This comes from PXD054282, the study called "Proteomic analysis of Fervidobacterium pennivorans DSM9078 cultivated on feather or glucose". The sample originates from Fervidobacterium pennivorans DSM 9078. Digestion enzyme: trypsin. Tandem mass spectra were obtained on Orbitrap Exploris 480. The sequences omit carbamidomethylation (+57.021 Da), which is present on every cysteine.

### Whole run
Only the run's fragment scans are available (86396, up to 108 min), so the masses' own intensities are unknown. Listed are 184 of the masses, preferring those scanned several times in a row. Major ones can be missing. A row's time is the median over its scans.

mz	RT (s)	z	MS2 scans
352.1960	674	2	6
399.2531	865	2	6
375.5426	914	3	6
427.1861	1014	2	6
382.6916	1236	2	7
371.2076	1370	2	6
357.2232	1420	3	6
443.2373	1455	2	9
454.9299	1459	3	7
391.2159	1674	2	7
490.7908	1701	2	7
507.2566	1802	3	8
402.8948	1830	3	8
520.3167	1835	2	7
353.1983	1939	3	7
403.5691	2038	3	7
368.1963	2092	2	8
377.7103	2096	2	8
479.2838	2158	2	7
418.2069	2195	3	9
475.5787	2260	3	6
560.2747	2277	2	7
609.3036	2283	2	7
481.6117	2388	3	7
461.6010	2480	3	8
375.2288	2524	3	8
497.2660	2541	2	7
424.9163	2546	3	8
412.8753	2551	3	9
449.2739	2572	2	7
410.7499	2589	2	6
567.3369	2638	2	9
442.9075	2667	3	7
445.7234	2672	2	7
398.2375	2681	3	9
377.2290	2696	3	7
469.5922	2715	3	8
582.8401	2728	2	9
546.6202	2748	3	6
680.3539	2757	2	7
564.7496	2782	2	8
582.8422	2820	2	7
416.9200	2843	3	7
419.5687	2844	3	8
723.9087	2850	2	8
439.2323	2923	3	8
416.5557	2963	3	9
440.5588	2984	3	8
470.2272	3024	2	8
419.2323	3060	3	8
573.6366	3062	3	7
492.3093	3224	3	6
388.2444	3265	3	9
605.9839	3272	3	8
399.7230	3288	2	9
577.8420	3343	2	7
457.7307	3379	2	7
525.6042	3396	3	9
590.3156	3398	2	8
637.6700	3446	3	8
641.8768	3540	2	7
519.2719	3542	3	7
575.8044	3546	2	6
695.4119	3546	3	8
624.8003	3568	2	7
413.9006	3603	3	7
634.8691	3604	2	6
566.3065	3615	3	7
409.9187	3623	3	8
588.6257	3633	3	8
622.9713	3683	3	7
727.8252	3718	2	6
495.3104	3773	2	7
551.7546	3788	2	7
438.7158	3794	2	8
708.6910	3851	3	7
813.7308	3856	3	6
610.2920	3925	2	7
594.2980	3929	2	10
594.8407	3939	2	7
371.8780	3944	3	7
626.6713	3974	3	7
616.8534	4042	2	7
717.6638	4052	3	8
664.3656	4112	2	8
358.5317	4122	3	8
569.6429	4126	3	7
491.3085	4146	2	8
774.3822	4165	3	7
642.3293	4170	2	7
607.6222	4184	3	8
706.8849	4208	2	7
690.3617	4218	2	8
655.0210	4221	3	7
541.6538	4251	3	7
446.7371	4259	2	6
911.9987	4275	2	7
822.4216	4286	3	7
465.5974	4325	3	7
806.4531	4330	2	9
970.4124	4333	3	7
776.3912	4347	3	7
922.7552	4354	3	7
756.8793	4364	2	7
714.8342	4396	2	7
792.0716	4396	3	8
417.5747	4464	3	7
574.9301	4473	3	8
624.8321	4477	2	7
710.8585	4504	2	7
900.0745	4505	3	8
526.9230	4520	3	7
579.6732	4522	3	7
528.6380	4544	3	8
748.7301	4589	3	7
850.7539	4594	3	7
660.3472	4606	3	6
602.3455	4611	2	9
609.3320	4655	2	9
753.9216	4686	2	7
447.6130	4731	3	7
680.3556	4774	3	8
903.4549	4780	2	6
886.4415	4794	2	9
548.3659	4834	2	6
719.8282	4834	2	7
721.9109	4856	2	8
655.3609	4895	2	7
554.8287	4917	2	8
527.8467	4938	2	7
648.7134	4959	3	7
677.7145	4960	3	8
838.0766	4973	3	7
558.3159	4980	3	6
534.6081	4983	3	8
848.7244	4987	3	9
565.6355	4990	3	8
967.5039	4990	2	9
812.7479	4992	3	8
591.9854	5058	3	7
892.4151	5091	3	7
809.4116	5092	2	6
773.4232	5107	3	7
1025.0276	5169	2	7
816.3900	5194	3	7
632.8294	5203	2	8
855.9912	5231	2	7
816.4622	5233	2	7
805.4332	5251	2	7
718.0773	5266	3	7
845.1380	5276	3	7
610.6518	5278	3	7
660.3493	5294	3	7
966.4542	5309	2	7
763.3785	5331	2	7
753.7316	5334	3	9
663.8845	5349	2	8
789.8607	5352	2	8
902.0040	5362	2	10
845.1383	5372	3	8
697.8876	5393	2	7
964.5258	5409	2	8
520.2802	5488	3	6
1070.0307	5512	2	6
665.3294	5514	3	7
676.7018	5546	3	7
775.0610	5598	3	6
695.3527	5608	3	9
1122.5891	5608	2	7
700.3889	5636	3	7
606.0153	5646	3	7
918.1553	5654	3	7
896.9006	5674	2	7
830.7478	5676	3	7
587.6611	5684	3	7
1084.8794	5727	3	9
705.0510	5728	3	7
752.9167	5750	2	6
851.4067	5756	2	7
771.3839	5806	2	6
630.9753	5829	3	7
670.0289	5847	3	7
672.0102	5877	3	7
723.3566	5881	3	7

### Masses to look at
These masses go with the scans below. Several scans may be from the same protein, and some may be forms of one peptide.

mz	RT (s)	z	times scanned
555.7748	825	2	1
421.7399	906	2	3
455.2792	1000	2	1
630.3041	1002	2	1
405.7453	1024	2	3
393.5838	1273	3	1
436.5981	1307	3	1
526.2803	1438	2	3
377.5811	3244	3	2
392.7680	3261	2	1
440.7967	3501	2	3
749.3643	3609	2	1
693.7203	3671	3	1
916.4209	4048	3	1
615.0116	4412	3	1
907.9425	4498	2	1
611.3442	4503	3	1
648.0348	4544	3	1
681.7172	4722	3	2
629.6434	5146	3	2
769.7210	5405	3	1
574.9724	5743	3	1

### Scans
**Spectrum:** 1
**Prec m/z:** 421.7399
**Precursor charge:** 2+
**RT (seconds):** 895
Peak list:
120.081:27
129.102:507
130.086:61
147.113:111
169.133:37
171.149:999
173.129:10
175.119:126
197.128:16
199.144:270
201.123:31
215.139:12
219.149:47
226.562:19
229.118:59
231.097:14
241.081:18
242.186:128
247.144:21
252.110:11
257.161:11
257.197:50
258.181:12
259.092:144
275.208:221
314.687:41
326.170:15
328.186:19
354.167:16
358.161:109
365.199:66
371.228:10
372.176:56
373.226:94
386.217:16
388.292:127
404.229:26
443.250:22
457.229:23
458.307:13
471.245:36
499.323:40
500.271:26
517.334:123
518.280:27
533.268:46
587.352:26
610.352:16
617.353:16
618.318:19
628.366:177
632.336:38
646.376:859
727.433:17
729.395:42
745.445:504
Assignment: IPVNGQSK
Posterior probability: 75%
Protein: Polymerase/histidinol phosphatase N-terminal domain-containing protein (Ferpe_0423, H9UAM0), if the peptide is right
Peak labels: y1 = 147.113, y5 = 533.268, y6 = 632.336, y7 = 729.395, y7²⁺ = 365.199, y1-H2O = 129.102, y1-NH3 = 130.086

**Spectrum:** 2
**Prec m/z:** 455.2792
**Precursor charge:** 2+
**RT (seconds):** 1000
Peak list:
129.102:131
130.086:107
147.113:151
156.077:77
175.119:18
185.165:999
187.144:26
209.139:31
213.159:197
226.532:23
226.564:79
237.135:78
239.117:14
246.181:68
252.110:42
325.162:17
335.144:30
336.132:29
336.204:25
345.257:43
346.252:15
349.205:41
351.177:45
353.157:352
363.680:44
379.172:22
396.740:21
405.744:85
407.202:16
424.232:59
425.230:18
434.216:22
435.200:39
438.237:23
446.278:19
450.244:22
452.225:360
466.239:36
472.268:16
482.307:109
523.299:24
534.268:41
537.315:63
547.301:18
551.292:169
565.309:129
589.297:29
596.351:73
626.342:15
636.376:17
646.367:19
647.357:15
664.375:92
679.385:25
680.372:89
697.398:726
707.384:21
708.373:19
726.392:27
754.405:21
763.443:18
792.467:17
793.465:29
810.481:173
Assignment: VITNHVVK
Posterior probability: 99%
Protein: Thioredoxin reductase (Ferpe_1185, H9UCN5)
Peak labels: y1 = 147.113, y2 = 246.181, y4 = 482.307, y5 = 596.351, y6 = 697.398, y6²⁺ = 349.205, y7 = 810.481, y7²⁺ = 405.744, b2 = 213.159, b5 = 565.309, b6 = 664.375, b7 = 763.443, y1-H2O = 129.102, y1-NH3 = 130.086, y6-H2O = 679.385, y6-NH3 = 680.372, y7-H2O = 792.467, y7-H2O²⁺ = 396.740, b5-H2O = 547.301, b6-H2O = 646.367, b6-NH3 = 647.357, a2 = 185.165, a5 = 537.315, parent-H2O²⁺ = 446.278, internal-HV-CO = 209.139, internal-HV = 237.135, internal-NH = 252.110, internal-TNH-H2O = 335.144, internal-HVV = 336.204, internal-NHV = 351.177, internal-TNH = 353.157, internal-NHVV = 450.244, internal-TNHV = 452.225, internal-ITNH = 466.239

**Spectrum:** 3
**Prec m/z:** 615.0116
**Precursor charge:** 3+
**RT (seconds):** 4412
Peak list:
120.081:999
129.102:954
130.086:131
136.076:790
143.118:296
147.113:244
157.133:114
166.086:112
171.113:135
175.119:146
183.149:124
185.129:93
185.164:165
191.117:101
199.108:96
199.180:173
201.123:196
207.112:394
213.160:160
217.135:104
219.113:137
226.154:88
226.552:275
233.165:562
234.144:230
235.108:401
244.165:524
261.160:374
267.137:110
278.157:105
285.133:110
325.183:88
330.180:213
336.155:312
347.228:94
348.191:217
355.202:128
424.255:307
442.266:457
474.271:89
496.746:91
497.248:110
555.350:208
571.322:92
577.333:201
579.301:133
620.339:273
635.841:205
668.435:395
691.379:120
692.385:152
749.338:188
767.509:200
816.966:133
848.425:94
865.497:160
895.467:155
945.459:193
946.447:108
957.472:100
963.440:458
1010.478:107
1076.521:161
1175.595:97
Assignment: LKDYNDVDIVLIPTPK
Posterior probability: 99%
Protein: Polymerase/histidinol phosphatase N-terminal domain-containing protein (Ferpe_0423, H9UAM0)
Peak labels: y1 = 147.113, y2 = 244.165, y4 = 442.266, y5 = 555.350, y6 = 668.435, y7 = 767.509, b8 = 963.440, b9 = 1076.521, b10 = 1175.595, y1-H2O = 129.102, y1-NH3 = 130.086, y2-H2O = 226.154, y4-H2O = 424.255, b10-H2O²⁺ = 579.301, b11-H2O²⁺ = 635.841, b12-H2O²⁺ = 692.385, imm(Y) = 136.076

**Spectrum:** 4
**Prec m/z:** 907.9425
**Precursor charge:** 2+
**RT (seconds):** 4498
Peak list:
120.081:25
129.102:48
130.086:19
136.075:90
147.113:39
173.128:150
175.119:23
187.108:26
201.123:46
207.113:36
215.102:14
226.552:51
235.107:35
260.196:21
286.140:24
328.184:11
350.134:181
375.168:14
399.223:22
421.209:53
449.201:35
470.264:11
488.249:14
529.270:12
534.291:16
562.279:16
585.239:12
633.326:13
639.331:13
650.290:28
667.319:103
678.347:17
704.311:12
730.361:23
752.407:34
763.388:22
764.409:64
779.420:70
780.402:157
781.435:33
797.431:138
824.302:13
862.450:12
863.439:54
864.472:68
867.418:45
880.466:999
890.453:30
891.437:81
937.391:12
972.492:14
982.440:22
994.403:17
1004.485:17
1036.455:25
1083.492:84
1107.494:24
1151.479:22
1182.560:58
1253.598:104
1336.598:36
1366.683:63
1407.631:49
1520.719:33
Assignment: YADVLAVTDHCYFLK
Posterior probability: 99%
Protein: Polymerase/histidinol phosphatase N-terminal domain-containing protein (Ferpe_0423, H9UAM0)
Peak labels: y1 = 147.113, y2 = 260.196, y5 = 730.361, y6 = 867.418, y7 = 982.440, y8 = 1083.492, y9 = 1182.560, y10 = 1253.598, y11 = 1366.683, b2 = 235.107, b3 = 350.134, b4 = 449.201, b6 = 633.326, y1-H2O = 129.102, y1-NH3 = 130.086, a2 = 207.113, a4 = 421.209, internal-ADV = 286.140, internal-DVL = 328.184, internal-ADVL = 399.223, imm(F) = 120.081, imm(Y) = 136.075
Likely also present: TVEDSAILM[Oxidation]NIIAGKDENDSTTVDR [z=3] - y1 = 175.119, b2 = 201.123, y9 = 1036.455, y10 = 1151.479, y12 = 1336.598, y13 = 1407.631, y14 = 1520.719

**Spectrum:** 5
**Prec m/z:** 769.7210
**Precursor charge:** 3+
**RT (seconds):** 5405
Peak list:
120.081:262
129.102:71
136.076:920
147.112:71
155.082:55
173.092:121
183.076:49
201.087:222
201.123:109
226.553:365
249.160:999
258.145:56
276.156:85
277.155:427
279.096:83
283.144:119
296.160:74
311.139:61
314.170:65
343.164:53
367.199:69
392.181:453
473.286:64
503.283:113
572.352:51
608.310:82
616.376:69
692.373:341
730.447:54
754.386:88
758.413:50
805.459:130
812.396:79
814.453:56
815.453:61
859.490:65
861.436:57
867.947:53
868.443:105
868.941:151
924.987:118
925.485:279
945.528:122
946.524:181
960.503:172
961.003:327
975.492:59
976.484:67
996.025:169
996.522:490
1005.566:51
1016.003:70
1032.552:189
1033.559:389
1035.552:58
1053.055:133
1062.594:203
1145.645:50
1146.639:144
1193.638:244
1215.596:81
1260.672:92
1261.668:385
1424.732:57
Assignment: LYFYADNNIMGSILPYREK
Posterior probability: 90%
Protein: Polymerase/histidinol phosphatase N-terminal domain-containing protein (Ferpe_0423, H9UAM0)
Peak labels: y1 = 147.112, y2 = 276.156, y5 = 692.373, y6 = 805.459, y8 = 1005.566, y8²⁺ = 503.283, y9 = 1062.594, y10 = 1193.638, y17²⁺ = 1016.003, b2 = 277.155, y1-H2O = 129.102, y2-H2O = 258.145, a2 = 249.160, imm(F) = 120.081, imm(Y) = 136.076
Likely also present: LYDLSSELLNIEK [z=2] - b3 = 392.181, y8 = 945.528, y9 = 1032.552, y10 = 1145.645, y11 = 1260.672, b11 = 1261.668

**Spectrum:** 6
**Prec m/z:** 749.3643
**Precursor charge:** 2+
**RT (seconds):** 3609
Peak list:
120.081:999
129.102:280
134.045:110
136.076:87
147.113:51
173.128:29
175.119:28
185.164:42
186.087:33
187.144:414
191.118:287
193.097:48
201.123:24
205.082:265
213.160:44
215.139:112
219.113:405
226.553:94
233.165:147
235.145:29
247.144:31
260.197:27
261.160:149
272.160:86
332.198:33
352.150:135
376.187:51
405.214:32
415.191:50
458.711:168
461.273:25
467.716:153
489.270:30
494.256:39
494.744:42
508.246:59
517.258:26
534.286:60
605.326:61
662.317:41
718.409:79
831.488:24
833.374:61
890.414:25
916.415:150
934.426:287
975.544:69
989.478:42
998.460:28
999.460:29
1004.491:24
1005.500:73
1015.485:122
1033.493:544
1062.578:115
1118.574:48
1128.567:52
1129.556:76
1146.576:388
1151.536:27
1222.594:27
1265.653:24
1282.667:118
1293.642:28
Assignment: KFEEQGNTVIFAD
Posterior probability: 99%
Protein: Polymerase/histidinol phosphatase N-terminal domain-containing protein (Ferpe_0423, H9UAM0)
Peak labels: y1 = 134.045, y2 = 205.082, y3 = 352.150, b3 = 405.214, b5 = 662.317, b7 = 833.374, b8 = 934.426, b8²⁺ = 467.716, b9 = 1033.493, b10 = 1146.576, b11 = 1293.642, b8-H2O = 916.415, b8-H2O²⁺ = 458.711, b9-H2O = 1015.485, b9-H2O²⁺ = 508.246, b10-H2O = 1128.567, b10-NH3 = 1129.556, a9 = 1005.500, a11 = 1265.653, internal-TV-CO = 173.128, internal-VI-CO = 185.164, internal-QG = 186.087, internal-FA-CO = 191.118, internal-TV = 201.123, internal-VI = 213.160, internal-FA = 219.113, internal-IF-CO = 233.165, internal-IF = 261.160, internal-IFA = 332.198, internal-TVIF = 461.273, imm(F) = 120.081

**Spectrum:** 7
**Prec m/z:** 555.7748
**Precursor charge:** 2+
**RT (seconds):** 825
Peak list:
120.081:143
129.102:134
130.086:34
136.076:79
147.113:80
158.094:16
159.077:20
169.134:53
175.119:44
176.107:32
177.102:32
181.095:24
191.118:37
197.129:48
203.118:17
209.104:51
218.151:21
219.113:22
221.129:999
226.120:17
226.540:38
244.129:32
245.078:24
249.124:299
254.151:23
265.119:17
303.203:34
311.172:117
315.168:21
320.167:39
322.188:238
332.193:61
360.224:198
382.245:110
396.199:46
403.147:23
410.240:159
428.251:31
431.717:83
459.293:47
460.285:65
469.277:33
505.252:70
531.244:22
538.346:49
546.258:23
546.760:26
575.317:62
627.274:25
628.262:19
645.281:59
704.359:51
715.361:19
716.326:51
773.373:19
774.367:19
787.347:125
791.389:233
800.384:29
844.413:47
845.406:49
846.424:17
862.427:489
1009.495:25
Assignment: TFASEDKNAK
Posterior probability: 99%
Protein: Polymerase/histidinol phosphatase N-terminal domain-containing protein (Ferpe_0423, H9UAM0)
Peak labels: y1 = 147.113, y2 = 218.151, y3 = 332.193, y4 = 460.285, y5 = 575.317, y6 = 704.359, y7 = 791.389, y7²⁺ = 396.199, y8 = 862.427, y8²⁺ = 431.717, y9 = 1009.495, y9²⁺ = 505.252, b2 = 249.124, y1-H2O = 129.102, y1-NH3 = 130.086, y3-NH3 = 315.168, y7-H2O = 773.373, y7-NH3 = 774.367, y8-H2O = 844.413, y8-NH3 = 845.406, a2 = 221.129, internal-AS = 159.077, internal-FA-CO = 191.118, internal-FA = 219.113, internal-DK = 244.129, internal-ED = 245.078, internal-ASED = 403.147, imm(F) = 120.081

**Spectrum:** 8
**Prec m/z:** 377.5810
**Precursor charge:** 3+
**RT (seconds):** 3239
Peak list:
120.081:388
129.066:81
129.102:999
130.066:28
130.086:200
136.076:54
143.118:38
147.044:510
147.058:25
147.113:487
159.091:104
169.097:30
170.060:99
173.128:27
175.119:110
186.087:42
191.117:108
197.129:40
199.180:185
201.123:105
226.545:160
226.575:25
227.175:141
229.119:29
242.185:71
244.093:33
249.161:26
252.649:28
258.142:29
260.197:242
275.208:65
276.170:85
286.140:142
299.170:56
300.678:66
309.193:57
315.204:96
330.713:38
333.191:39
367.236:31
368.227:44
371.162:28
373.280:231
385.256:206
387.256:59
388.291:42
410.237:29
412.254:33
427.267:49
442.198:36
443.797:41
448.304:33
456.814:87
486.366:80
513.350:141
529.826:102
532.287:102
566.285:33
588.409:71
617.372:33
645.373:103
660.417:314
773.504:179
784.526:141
Assignment: AFKGQLILLK
Posterior probability: 99%
Protein: Polymerase/histidinol phosphatase N-terminal domain-containing protein (Ferpe_0423, H9UAM0)
Peak labels: y1 = 147.113, y2 = 260.197, y3 = 373.280, y4 = 486.366, y7 = 784.526, y8²⁺ = 456.814, b5 = 532.287, b6 = 645.373, y1-H2O = 129.102, y1-NH3 = 130.086, y2-H2O = 242.185, y8-NH3²⁺ = 448.304, b8-H2O²⁺ = 427.267, a2 = 191.117, a6 = 617.372, internal-GQL = 299.170, internal-FKG = 333.191, internal-GQLI = 412.254, imm(F) = 120.081
Likely also present: AGDILFKPLR [z=3] - b2 = 129.066, y1 = 175.119, b3 = 244.093, y3 = 385.256, y4 = 513.350, y5 = 660.417, y6 = 773.504

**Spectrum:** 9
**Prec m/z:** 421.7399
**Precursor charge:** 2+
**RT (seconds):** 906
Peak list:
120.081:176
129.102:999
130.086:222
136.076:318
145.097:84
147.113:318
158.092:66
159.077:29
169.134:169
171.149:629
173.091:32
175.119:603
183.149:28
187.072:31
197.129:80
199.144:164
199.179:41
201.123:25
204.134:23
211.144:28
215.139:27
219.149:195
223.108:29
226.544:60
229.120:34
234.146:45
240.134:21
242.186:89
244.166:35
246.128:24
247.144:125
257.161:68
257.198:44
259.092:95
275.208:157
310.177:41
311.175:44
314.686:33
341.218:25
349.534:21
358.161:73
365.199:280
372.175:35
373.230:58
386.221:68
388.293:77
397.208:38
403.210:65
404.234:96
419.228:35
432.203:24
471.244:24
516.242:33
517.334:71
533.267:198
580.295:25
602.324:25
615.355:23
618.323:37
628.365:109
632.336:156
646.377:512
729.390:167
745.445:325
Assignment: IPVNGQSK
Posterior probability: 95%
Protein: Polymerase/histidinol phosphatase N-terminal domain-containing protein (Ferpe_0423, H9UAM0)
Peak labels: y1 = 147.113, y2 = 234.146, y4 = 419.228, y5 = 533.267, y6 = 632.336, y7 = 729.390, y7²⁺ = 365.199, b2 = 211.144, y1-H2O = 129.102, y1-NH3 = 130.086, y5-NH3 = 516.242, a2 = 183.149

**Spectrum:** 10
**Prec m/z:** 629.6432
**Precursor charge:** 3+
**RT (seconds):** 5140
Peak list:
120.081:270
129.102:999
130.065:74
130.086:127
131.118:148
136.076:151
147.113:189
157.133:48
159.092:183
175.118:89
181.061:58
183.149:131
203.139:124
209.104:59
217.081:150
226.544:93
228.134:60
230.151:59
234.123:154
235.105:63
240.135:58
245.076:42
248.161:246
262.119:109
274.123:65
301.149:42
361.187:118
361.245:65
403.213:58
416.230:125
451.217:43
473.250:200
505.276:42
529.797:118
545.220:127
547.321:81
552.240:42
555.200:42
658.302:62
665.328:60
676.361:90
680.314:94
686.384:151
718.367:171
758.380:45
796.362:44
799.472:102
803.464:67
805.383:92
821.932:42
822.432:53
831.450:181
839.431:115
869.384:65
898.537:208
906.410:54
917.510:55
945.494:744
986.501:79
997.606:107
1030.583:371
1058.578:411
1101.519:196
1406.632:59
Assignment: DEKGDLKDFYEWITK
Posterior probability: 99%
Protein: Polymerase/histidinol phosphatase N-terminal domain-containing protein (Ferpe_0423, H9UAM0)
Peak labels: y1 = 147.113, y2 = 248.161, y3 = 361.245, y4 = 547.321, y5 = 676.361, y6 = 839.431, y7 = 986.501, y8 = 1101.519, y13²⁺ = 821.932, b2 = 245.076, b5 = 545.220, b6 = 658.302, b8²⁺ = 451.217, y1-H2O = 129.102, y1-NH3 = 130.086, y2-H2O = 230.151, a2 = 217.081, internal-KGD = 301.149, imm(F) = 120.081, imm(Y) = 136.076, imm(W) = 159.092, y13²⁺ 13C = 822.432
Likely also present: NFVVLPDLSVR [z=2] - y1 = 175.118, b2 = 262.119, b3 = 361.187, y6 = 686.384, y7 = 799.472, y8 = 898.537, y9 = 997.606

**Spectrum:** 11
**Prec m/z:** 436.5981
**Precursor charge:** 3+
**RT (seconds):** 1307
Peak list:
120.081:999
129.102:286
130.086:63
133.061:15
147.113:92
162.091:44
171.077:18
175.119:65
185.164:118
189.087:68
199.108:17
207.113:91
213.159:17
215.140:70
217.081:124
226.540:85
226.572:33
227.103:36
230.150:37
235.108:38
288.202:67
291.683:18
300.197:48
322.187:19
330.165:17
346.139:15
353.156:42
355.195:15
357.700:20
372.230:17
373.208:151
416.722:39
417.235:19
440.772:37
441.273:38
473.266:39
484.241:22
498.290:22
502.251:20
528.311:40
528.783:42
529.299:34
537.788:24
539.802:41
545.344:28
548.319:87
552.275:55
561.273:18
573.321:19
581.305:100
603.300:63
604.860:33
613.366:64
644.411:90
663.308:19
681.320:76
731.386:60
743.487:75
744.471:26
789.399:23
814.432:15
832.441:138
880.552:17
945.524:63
Against scan 2, this peptide measures about 398.23 Da heavier. The peaks in common include scan 2's b2. Moved by the same mass, divided by the ion's charge: scan 2's y1 to 545.344 (y4 here), y2 to 644.411 (y5 here), y4 to 880.552 (y7 here), y6²⁺ to 548.319 (y9²⁺ here), y7²⁺ to 604.860 (y10²⁺ here).
Assignment: VITNHVVKEIR
Posterior probability: 99%
Protein: Thioredoxin reductase (Ferpe_1185, H9UCN5)
Peak labels: y1 = 175.119, y2 = 288.202, y4 = 545.344, y5 = 644.411, y6 = 743.487, y7 = 880.552, y7²⁺ = 440.772, y9²⁺ = 548.319, y10²⁺ = 604.860, b2 = 213.159, y4-NH3 = 528.311, y9-NH3²⁺ = 539.802, a2 = 185.164, y7²⁺ 13C = 441.273

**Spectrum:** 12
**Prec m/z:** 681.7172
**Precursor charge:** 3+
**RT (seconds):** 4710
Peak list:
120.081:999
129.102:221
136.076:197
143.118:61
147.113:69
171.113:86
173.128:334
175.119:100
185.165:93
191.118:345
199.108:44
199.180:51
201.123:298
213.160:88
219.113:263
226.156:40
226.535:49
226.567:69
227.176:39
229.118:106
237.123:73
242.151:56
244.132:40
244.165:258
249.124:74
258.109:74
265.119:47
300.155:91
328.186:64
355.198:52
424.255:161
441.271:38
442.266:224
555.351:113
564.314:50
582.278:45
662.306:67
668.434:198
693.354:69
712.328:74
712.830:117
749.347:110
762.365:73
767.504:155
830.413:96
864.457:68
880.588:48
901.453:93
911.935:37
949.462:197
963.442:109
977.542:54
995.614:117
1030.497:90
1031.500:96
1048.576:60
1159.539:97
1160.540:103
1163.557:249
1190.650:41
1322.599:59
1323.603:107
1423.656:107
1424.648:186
Against scan 3, this peptide measures about 200.12 Da heavier. The peaks in common include that scan's y1, y2, y4, y5, y6 and y7. Moved by the same mass: scan 3's b8 to 1163.557 (b10 here).
Assignment: TVLKDYNDVDIVLIPTPK
Posterior probability: 99%
Protein: Polymerase/histidinol phosphatase N-terminal domain-containing protein (Ferpe_0423, H9UAM0)
Peak labels: y1 = 147.113, y2 = 244.165, y4 = 442.266, y5 = 555.351, y6 = 668.434, y7 = 767.504, y8 = 880.588, y9 = 995.614, b2 = 201.123, b8 = 949.462, b10 = 1163.557, b10²⁺ = 582.278, y1-H2O = 129.102, y2-H2O = 226.156, y3-NH3 = 328.186, y4-H2O = 424.255, b9-NH3 = 1031.500, a2 = 173.128, internal-DIVL = 441.271, imm(Y) = 136.076

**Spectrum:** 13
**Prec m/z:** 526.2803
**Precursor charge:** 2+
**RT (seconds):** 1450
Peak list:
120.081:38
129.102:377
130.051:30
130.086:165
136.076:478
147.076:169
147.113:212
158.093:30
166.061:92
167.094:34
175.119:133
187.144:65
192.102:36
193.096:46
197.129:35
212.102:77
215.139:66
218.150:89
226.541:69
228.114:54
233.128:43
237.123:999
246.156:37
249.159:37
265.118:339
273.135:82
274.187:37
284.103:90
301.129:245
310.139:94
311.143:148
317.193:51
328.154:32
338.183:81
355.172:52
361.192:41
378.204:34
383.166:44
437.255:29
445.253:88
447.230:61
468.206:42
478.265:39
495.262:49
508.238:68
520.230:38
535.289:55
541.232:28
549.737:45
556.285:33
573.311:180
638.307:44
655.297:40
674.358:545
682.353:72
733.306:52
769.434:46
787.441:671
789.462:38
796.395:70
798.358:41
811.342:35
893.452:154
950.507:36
Assignment: TYLTQQAAR
Posterior probability: 99%
Protein: Polymerase/histidinol phosphatase N-terminal domain-containing protein (Ferpe_0423, H9UAM0)
Peak labels: y1 = 175.119, y2 = 246.156, y3 = 317.193, y4 = 445.253, y5 = 573.311, y6 = 674.358, y7 = 787.441, y8 = 950.507, b2 = 265.118, b3 = 378.204, y1-NH3 = 158.093, y5-NH3 = 556.285, y7-H2O = 769.434, a2 = 237.123, internal-LT-CO = 187.144, internal-LT-H2O = 197.129, internal-LT = 215.139, imm(Y) = 136.076

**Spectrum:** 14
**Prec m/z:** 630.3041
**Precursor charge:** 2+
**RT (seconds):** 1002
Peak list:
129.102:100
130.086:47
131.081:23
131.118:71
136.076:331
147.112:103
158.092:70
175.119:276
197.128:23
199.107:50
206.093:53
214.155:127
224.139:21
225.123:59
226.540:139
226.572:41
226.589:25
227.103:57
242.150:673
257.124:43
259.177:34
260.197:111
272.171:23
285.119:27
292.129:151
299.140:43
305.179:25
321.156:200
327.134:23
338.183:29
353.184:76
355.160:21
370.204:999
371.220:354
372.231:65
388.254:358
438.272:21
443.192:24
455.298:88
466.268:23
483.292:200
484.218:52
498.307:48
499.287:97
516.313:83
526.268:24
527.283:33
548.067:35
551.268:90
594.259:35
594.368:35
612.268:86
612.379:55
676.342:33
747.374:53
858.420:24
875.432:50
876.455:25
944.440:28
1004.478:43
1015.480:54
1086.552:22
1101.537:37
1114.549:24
Assignment: GTPEQAYAHASK
Posterior probability: 90%
Protein: Polymerase/histidinol phosphatase N-terminal domain-containing protein (Ferpe_0423, H9UAM0)
Peak labels: y1 = 147.112, y3 = 305.179, y6 = 676.342, y7 = 747.374, y8 = 875.432, y9 = 1004.478, y10 = 1101.537, y10²⁺ = 551.268, y1-H2O = 129.102, y1-NH3 = 130.086, y8-NH3 = 858.420, a2 = 131.081, imm(Y) = 136.076

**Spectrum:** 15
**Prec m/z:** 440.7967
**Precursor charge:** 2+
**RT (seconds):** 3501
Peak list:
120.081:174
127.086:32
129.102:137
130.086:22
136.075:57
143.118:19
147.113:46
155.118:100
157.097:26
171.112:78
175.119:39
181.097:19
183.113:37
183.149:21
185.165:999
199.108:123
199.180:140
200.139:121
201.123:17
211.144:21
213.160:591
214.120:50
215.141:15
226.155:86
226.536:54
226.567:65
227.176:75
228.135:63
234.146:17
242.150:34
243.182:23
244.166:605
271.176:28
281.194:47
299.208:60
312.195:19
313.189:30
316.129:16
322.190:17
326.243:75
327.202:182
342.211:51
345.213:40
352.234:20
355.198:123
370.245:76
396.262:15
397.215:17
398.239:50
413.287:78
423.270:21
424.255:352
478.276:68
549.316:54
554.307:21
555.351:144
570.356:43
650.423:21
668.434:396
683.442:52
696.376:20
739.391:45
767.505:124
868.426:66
Against scan 3, this peptide measures about 962.43 Da lighter. Recurring here: that scan's y1, y2, y5, y6 and y7. Shifted by that mass: scan 3's b10 to 213.160 (b2 here).
Assignment: IVLIPTPK
Posterior probability: 99%
Protein: Polymerase/histidinol phosphatase N-terminal domain-containing protein (Ferpe_0423, H9UAM0)
Peak labels: y1 = 147.113, y2 = 244.166, y3 = 345.213, y5 = 555.351, y6 = 668.434, y7 = 767.505, b2 = 213.160, b3 = 326.243, y1-H2O = 129.102, y1-NH3 = 130.086, y2-H2O = 226.155, y3-H2O = 327.202, y4-H2O = 424.255, y6-H2O = 650.423, a2 = 185.165, internal-PT-CO = 171.112, internal-PT-H2O = 181.097, internal-IP-CO = 183.149, internal-PT = 199.108, internal-LI-CO = 199.180, internal-IP = 211.144, internal-LI = 227.176

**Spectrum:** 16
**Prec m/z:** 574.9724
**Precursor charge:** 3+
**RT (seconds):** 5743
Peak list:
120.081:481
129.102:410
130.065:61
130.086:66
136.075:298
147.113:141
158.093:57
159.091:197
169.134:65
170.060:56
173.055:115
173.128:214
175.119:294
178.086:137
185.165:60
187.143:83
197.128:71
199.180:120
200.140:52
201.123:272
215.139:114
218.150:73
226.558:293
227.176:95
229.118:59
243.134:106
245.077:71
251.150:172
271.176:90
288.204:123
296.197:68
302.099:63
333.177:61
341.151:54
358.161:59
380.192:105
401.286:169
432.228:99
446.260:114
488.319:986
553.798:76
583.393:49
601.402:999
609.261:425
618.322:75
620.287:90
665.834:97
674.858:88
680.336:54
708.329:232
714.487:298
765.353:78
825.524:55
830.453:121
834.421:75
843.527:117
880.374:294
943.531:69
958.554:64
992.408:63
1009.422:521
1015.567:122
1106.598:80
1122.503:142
Assignment: LHENDVGDELLSLLR
Posterior probability: 99%
Protein: Polymerase/histidinol phosphatase N-terminal domain-containing protein (Ferpe_0423, H9UAM0)
Peak labels: y1 = 175.119, y2 = 288.204, y3 = 401.286, y4 = 488.319, y5 = 601.402, y6 = 714.487, y7 = 843.527, y8 = 958.554, y9 = 1015.567, b2 = 251.150, b3 = 380.192, b5 = 609.261, b6 = 708.329, b7 = 765.353, b8 = 880.374, b9 = 1009.422, b10 = 1122.503, y1-NH3 = 158.093, y2-NH3 = 271.176, y5-H2O = 583.393, y7-H2O = 825.524, a6 = 680.336, internal-GD = 173.055, internal-LS-CO = 173.128, internal-LL-CO = 199.180, internal-LS = 201.123, internal-EL-CO = 215.139, internal-LL = 227.176, internal-EL = 243.134, internal-DE = 245.077, internal-GDE = 302.099, internal-DEL = 358.161

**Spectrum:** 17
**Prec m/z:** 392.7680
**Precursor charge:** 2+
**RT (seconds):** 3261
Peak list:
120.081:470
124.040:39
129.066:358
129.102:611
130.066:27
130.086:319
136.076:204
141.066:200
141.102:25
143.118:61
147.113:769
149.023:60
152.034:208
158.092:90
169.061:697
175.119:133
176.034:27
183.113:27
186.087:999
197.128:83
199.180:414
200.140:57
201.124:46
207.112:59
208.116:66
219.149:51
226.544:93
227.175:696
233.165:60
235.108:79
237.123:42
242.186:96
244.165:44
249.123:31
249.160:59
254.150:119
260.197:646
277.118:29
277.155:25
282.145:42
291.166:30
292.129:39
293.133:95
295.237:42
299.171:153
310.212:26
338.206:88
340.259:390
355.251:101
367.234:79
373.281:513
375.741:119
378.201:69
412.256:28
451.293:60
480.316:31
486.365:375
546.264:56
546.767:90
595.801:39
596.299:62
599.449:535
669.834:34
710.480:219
Relative to scan 8, the neutral mass is about 346.20 Da lighter. Shared peaks include that scan's y1, y2, y3 and y4. Moved by the same mass: scan 8's b5 to 186.087 (b2 here), b6 to 299.171 (b3 here).
Assignment: GQLILLK
Posterior probability: 98%
Protein: Polymerase/histidinol phosphatase N-terminal domain-containing protein (Ferpe_0423, H9UAM0)
Peak labels: y1 = 147.113, y2 = 260.197, y3 = 373.281, y4 = 486.365, y5 = 599.449, b2 = 186.087, b3 = 299.171, b4 = 412.256, y1-H2O = 129.102, y1-NH3 = 130.086, y2-H2O = 242.186, y6-NH3 = 710.480, b2-NH3 = 169.061, b3-NH3 = 282.145, a2 = 158.092, internal-LI-CO = 199.180, internal-LI = 227.175, internal-LIL = 340.259

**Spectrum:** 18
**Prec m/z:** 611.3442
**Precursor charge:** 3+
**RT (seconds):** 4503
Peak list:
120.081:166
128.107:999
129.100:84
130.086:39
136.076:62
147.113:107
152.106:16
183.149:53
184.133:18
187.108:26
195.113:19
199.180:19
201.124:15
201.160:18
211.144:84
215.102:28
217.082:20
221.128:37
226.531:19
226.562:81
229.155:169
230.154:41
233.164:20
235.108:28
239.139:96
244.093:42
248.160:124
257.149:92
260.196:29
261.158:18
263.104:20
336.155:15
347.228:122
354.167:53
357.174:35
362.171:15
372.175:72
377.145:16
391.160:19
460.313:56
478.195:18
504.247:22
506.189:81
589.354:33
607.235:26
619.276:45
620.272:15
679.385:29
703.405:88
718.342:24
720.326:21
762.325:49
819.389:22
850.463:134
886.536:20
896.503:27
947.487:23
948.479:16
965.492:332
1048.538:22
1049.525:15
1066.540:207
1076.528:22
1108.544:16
Assignment: VDFLIDDKNVQSVVIK
Posterior probability: 90%
Protein: Polymerase/histidinol phosphatase N-terminal domain-containing protein (Ferpe_0423, H9UAM0)
Peak labels: y1 = 147.113, y2 = 260.196, y8 = 886.536, y12²⁺ = 679.385, b2 = 215.102, b3 = 362.171, y1-NH3 = 130.086, a2 = 187.108, imm(F) = 120.081

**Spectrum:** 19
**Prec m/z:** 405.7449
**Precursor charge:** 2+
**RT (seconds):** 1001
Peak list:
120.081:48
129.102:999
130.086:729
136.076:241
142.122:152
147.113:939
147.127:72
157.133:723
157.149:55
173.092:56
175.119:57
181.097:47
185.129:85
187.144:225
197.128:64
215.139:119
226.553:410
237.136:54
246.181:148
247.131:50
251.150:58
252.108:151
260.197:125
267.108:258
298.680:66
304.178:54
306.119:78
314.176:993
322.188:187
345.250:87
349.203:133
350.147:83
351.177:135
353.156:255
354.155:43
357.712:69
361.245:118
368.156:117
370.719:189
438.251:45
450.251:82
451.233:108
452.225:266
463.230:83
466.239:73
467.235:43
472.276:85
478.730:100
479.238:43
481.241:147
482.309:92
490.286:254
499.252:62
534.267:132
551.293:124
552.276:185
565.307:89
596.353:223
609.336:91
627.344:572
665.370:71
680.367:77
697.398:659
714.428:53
Relative to scan 2, the neutral mass is about 99.07 Da lighter. The peaks in common include scan 2's y1, y2, y4, y5, y6 and y6²⁺. Moved by the same mass: that scan's b5 to 466.239 (b4 here), b6 to 565.307 (b5 here).
Assignment: ITNHVVK
Posterior probability: 99%
Protein: Thioredoxin reductase (Ferpe_1185, H9UCN5)
Peak labels: y1 = 147.113, y2 = 246.181, y3 = 345.250, y4 = 482.309, y5 = 596.353, y5²⁺ = 298.680, y6 = 697.398, y6²⁺ = 349.203, b2 = 215.139, b4 = 466.239, b5 = 565.307, y1-H2O = 129.102, y1-NH3 = 130.086, y6-NH3 = 680.367, b2-H2O = 197.128, a2 = 187.144, internal-NHV = 351.177, internal-TNH = 353.156, internal-TNHV = 452.225

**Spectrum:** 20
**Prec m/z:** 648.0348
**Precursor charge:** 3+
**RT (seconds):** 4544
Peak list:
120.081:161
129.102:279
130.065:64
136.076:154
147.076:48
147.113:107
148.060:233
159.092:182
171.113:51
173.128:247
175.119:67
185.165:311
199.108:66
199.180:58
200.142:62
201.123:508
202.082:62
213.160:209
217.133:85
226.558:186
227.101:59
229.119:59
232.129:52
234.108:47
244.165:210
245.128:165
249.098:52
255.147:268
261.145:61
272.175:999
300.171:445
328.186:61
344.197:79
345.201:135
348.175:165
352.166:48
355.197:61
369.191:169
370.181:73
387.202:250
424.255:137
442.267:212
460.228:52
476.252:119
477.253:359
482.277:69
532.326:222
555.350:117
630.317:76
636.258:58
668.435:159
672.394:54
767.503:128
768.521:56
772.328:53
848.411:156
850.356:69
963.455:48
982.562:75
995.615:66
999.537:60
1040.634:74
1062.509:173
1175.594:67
Against scan 3, the neutral mass is about 99.07 Da heavier. The peaks in common include that scan's y1, y2, y4, y5, y6 and y7. Shifted by that mass: that scan's b8 to 1062.509 (b9 here), b9 to 1175.594 (b10 here).
Assignment: VLKDYNDVDIVLIPTPK
Posterior probability: 99%
Protein: Polymerase/histidinol phosphatase N-terminal domain-containing protein (Ferpe_0423, H9UAM0)
Peak labels: y1 = 147.113, y2 = 244.165, y4 = 442.267, y5 = 555.350, y6 = 668.435, y7 = 767.503, y9 = 995.615, b2 = 213.160, b7 = 848.411, b9 = 1062.509, b10 = 1175.594, y1-H2O = 129.102, y3-NH3 = 328.186, y4-H2O = 424.255, a2 = 185.165, imm(Y) = 136.076

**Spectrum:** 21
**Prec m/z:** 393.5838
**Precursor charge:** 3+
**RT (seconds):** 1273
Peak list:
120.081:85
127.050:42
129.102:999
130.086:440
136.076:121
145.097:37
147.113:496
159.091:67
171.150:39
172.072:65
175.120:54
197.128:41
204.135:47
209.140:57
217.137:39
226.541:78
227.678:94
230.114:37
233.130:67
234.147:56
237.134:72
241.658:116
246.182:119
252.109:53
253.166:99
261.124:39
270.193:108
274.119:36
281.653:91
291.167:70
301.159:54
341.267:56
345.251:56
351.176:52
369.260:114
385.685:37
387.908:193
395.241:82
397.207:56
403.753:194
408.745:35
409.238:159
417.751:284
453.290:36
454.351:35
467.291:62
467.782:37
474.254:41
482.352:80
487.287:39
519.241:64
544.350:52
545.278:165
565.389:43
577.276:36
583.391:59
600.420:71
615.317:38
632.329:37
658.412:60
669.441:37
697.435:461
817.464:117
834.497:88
Compared with scan 2, this peptide measures about 269.19 Da heavier. Recurring here: scan 2's y1 and y2. Moved by the same mass: scan 2's b2 to 482.352 (b4 here), b5 to 834.497 (b7 here).
Assignment: IRVITNHVVK
Posterior probability: 99%
Protein: Thioredoxin reductase (Ferpe_1185, H9UCN5)
Peak labels: y1 = 147.113, y2 = 246.182, y3 = 345.251, y4²⁺ = 241.658, b2 = 270.193, b3 = 369.260, b4 = 482.352, b5 = 583.391, b6 = 697.435, b7 = 834.497, b7²⁺ = 417.751, b8²⁺ = 467.291, y1-H2O = 129.102, y1-NH3 = 130.086, b2-NH3 = 253.166, b5-H2O = 565.389, b7-NH3 = 817.464, b7-H2O²⁺ = 408.745, b7-NH3²⁺ = 409.238, a3 = 341.267, a4 = 454.351, a6 = 669.441, parent-NH3³⁺ = 387.908, internal-HV-CO = 209.140, internal-HV = 237.134, internal-NH = 252.109, internal-NHV = 351.176

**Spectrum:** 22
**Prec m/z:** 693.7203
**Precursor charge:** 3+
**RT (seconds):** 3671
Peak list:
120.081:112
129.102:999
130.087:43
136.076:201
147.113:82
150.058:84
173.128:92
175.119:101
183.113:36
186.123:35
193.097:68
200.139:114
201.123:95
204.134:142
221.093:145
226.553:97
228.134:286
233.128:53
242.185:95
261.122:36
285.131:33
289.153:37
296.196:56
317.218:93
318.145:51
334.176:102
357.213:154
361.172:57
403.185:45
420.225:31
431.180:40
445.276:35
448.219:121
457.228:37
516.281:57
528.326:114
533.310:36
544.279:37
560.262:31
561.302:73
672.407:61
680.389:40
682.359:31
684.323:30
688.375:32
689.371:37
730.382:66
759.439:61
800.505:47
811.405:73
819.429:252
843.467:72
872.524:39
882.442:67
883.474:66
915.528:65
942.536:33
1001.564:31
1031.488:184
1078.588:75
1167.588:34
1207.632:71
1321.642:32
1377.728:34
Assignment: LSLKPYGIEYDKNIQLGK
Posterior probability: 50%
Alternative assignments: ISLKPYGIEYDKNIQLGK, 50%
The sequence fits with Ile and with Leu.
Protein: Polymerase/histidinol phosphatase N-terminal domain-containing protein (Ferpe_0423, H9UAM0)
Peak labels, assuming the first: y1 = 147.113, y2 = 204.134, y3 = 317.218, y4 = 445.276, y6 = 672.407, y7 = 800.505, y8 = 915.528, y9 = 1078.588, y10 = 1207.632, y12 = 1377.728, y12²⁺ = 689.371, y14²⁺ = 819.429, y15²⁺ = 883.474, b2 = 201.123, b7 = 759.439, b8 = 872.524, b9 = 1001.564, y1-H2O = 129.102, y1-NH3 = 130.087, y2-H2O = 186.123, b2-H2O = 183.113, b3-H2O = 296.196, a2 = 173.128, internal-PYG = 318.145, internal-YGI = 334.176, imm(Y) = 136.076

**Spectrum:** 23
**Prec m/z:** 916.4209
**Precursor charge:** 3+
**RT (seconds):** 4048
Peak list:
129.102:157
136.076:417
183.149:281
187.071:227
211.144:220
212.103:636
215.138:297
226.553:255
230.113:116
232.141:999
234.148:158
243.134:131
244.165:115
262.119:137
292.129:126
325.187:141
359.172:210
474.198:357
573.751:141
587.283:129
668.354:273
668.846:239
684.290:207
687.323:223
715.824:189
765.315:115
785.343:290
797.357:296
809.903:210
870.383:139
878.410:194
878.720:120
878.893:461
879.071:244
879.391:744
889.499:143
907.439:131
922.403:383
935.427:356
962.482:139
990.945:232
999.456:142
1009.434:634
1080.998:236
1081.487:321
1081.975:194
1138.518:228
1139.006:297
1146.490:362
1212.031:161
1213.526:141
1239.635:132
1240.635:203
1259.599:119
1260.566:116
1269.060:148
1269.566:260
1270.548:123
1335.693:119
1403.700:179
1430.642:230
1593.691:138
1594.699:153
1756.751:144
Assignment: LPNFDYQIYYGNLHSHTSYSDGR
Posterior probability: 99%
Protein: Polymerase/histidinol phosphatase N-terminal domain-containing protein (Ferpe_0423, H9UAM0)
Peak labels: y2 = 232.141, y6 = 684.290, y7 = 785.343, y8 = 922.403, y9 = 1009.434, y10 = 1146.490, y10²⁺ = 573.751, y13 = 1430.642, y13²⁺ = 715.824, y14 = 1593.691, y14²⁺ = 797.357, y15 = 1756.751, y15²⁺ = 878.893, y16²⁺ = 935.427, y17²⁺ = 999.456, y18²⁺ = 1080.998, y19²⁺ = 1138.518, y20²⁺ = 1212.031, y21²⁺ = 1269.060, y22³⁺ = 878.720, b2 = 211.144, b3 = 325.187, b5 = 587.283, b7 = 878.410, y15-NH3²⁺ = 870.383, y17-NH3²⁺ = 990.945, a2 = 183.149, internal-PN = 212.103, internal-NF = 262.119, internal-YQ = 292.129, internal-PNF = 359.172, internal-PNFD = 474.198, imm(Y) = 136.076, y15²⁺ 13C = 879.391, y21²⁺ 13C = 1269.566, y14 13C = 1594.699

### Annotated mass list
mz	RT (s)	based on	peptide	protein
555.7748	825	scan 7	TFASEDKNAK	Polymerase/histidinol phosphatase N-terminal domain-containing protein (H9UAM0)
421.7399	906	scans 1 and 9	IPVNGQSK	Polymerase/histidinol phosphatase N-terminal domain-containing protein (H9UAM0)
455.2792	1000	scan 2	VITNHVVK	Thioredoxin reductase (H9UCN5)
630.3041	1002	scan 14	GTPEQAYAHASK	Polymerase/histidinol phosphatase N-terminal domain-containing protein (H9UAM0)
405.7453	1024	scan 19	ITNHVVK	Thioredoxin reductase (H9UCN5)
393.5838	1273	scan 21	IRVITNHVVK	Thioredoxin reductase (H9UCN5)
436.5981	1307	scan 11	VITNHVVKEIR	Thioredoxin reductase (H9UCN5)
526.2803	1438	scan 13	TYLTQQAAR	Polymerase/histidinol phosphatase N-terminal domain-containing protein (H9UAM0)
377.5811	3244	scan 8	AFKGQLILLK	Polymerase/histidinol phosphatase N-terminal domain-containing protein (H9UAM0)
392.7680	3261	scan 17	GQLILLK	Polymerase/histidinol phosphatase N-terminal domain-containing protein (H9UAM0)
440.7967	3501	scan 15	IVLIPTPK	Polymerase/histidinol phosphatase N-terminal domain-containing protein (H9UAM0)
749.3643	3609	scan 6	KFEEQGNTVIFAD	Polymerase/histidinol phosphatase N-terminal domain-containing protein (H9UAM0)
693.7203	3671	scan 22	LSLKPYGIEYDKNIQLGK (I or L uncertain)	Polymerase/histidinol phosphatase N-terminal domain-containing protein (H9UAM0)
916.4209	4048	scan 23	LPNFDYQIYYGNLHSHTSYSDGR	Polymerase/histidinol phosphatase N-terminal domain-containing protein (H9UAM0)
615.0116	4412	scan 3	LKDYNDVDIVLIPTPK	Polymerase/histidinol phosphatase N-terminal domain-containing protein (H9UAM0)
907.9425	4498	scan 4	YADVLAVTDHCYFLK	Polymerase/histidinol phosphatase N-terminal domain-containing protein (H9UAM0)
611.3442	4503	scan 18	VDFLIDDKNVQSVVIK	Polymerase/histidinol phosphatase N-terminal domain-containing protein (H9UAM0)
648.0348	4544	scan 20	VLKDYNDVDIVLIPTPK	Polymerase/histidinol phosphatase N-terminal domain-containing protein (H9UAM0)
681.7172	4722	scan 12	TVLKDYNDVDIVLIPTPK	Polymerase/histidinol phosphatase N-terminal domain-containing protein (H9UAM0)
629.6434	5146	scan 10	DEKGDLKDFYEWITK	Polymerase/histidinol phosphatase N-terminal domain-containing protein (H9UAM0)
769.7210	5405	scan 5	LYFYADNNIMGSILPYREK	Polymerase/histidinol phosphatase N-terminal domain-containing protein (H9UAM0)
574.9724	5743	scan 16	LHENDVGDELLSLLR	Polymerase/histidinol phosphatase N-terminal domain-containing protein (H9UAM0)

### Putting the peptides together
- Scans 2, 11, 19 and 21: 4 peptides of Thioredoxin reductase (Ferpe_1185, H9UCN5). These scans cover residues 209-221 of its 318 residues.
- Scans 3, 4, 5, 6, 7, 8, 9, 10, 12, 13, 14, 15, 16, 17, 18, 20, 22 and 23: 18 peptides of Polymerase/histidinol phosphatase N-terminal domain-containing protein (Ferpe_0423, H9UAM0). These scans cover residues 27-93, 128-142, 248-276, 403-420, 428-443, 457-502 and 522-531 of its 781 residues. Scan 1 may belong here too.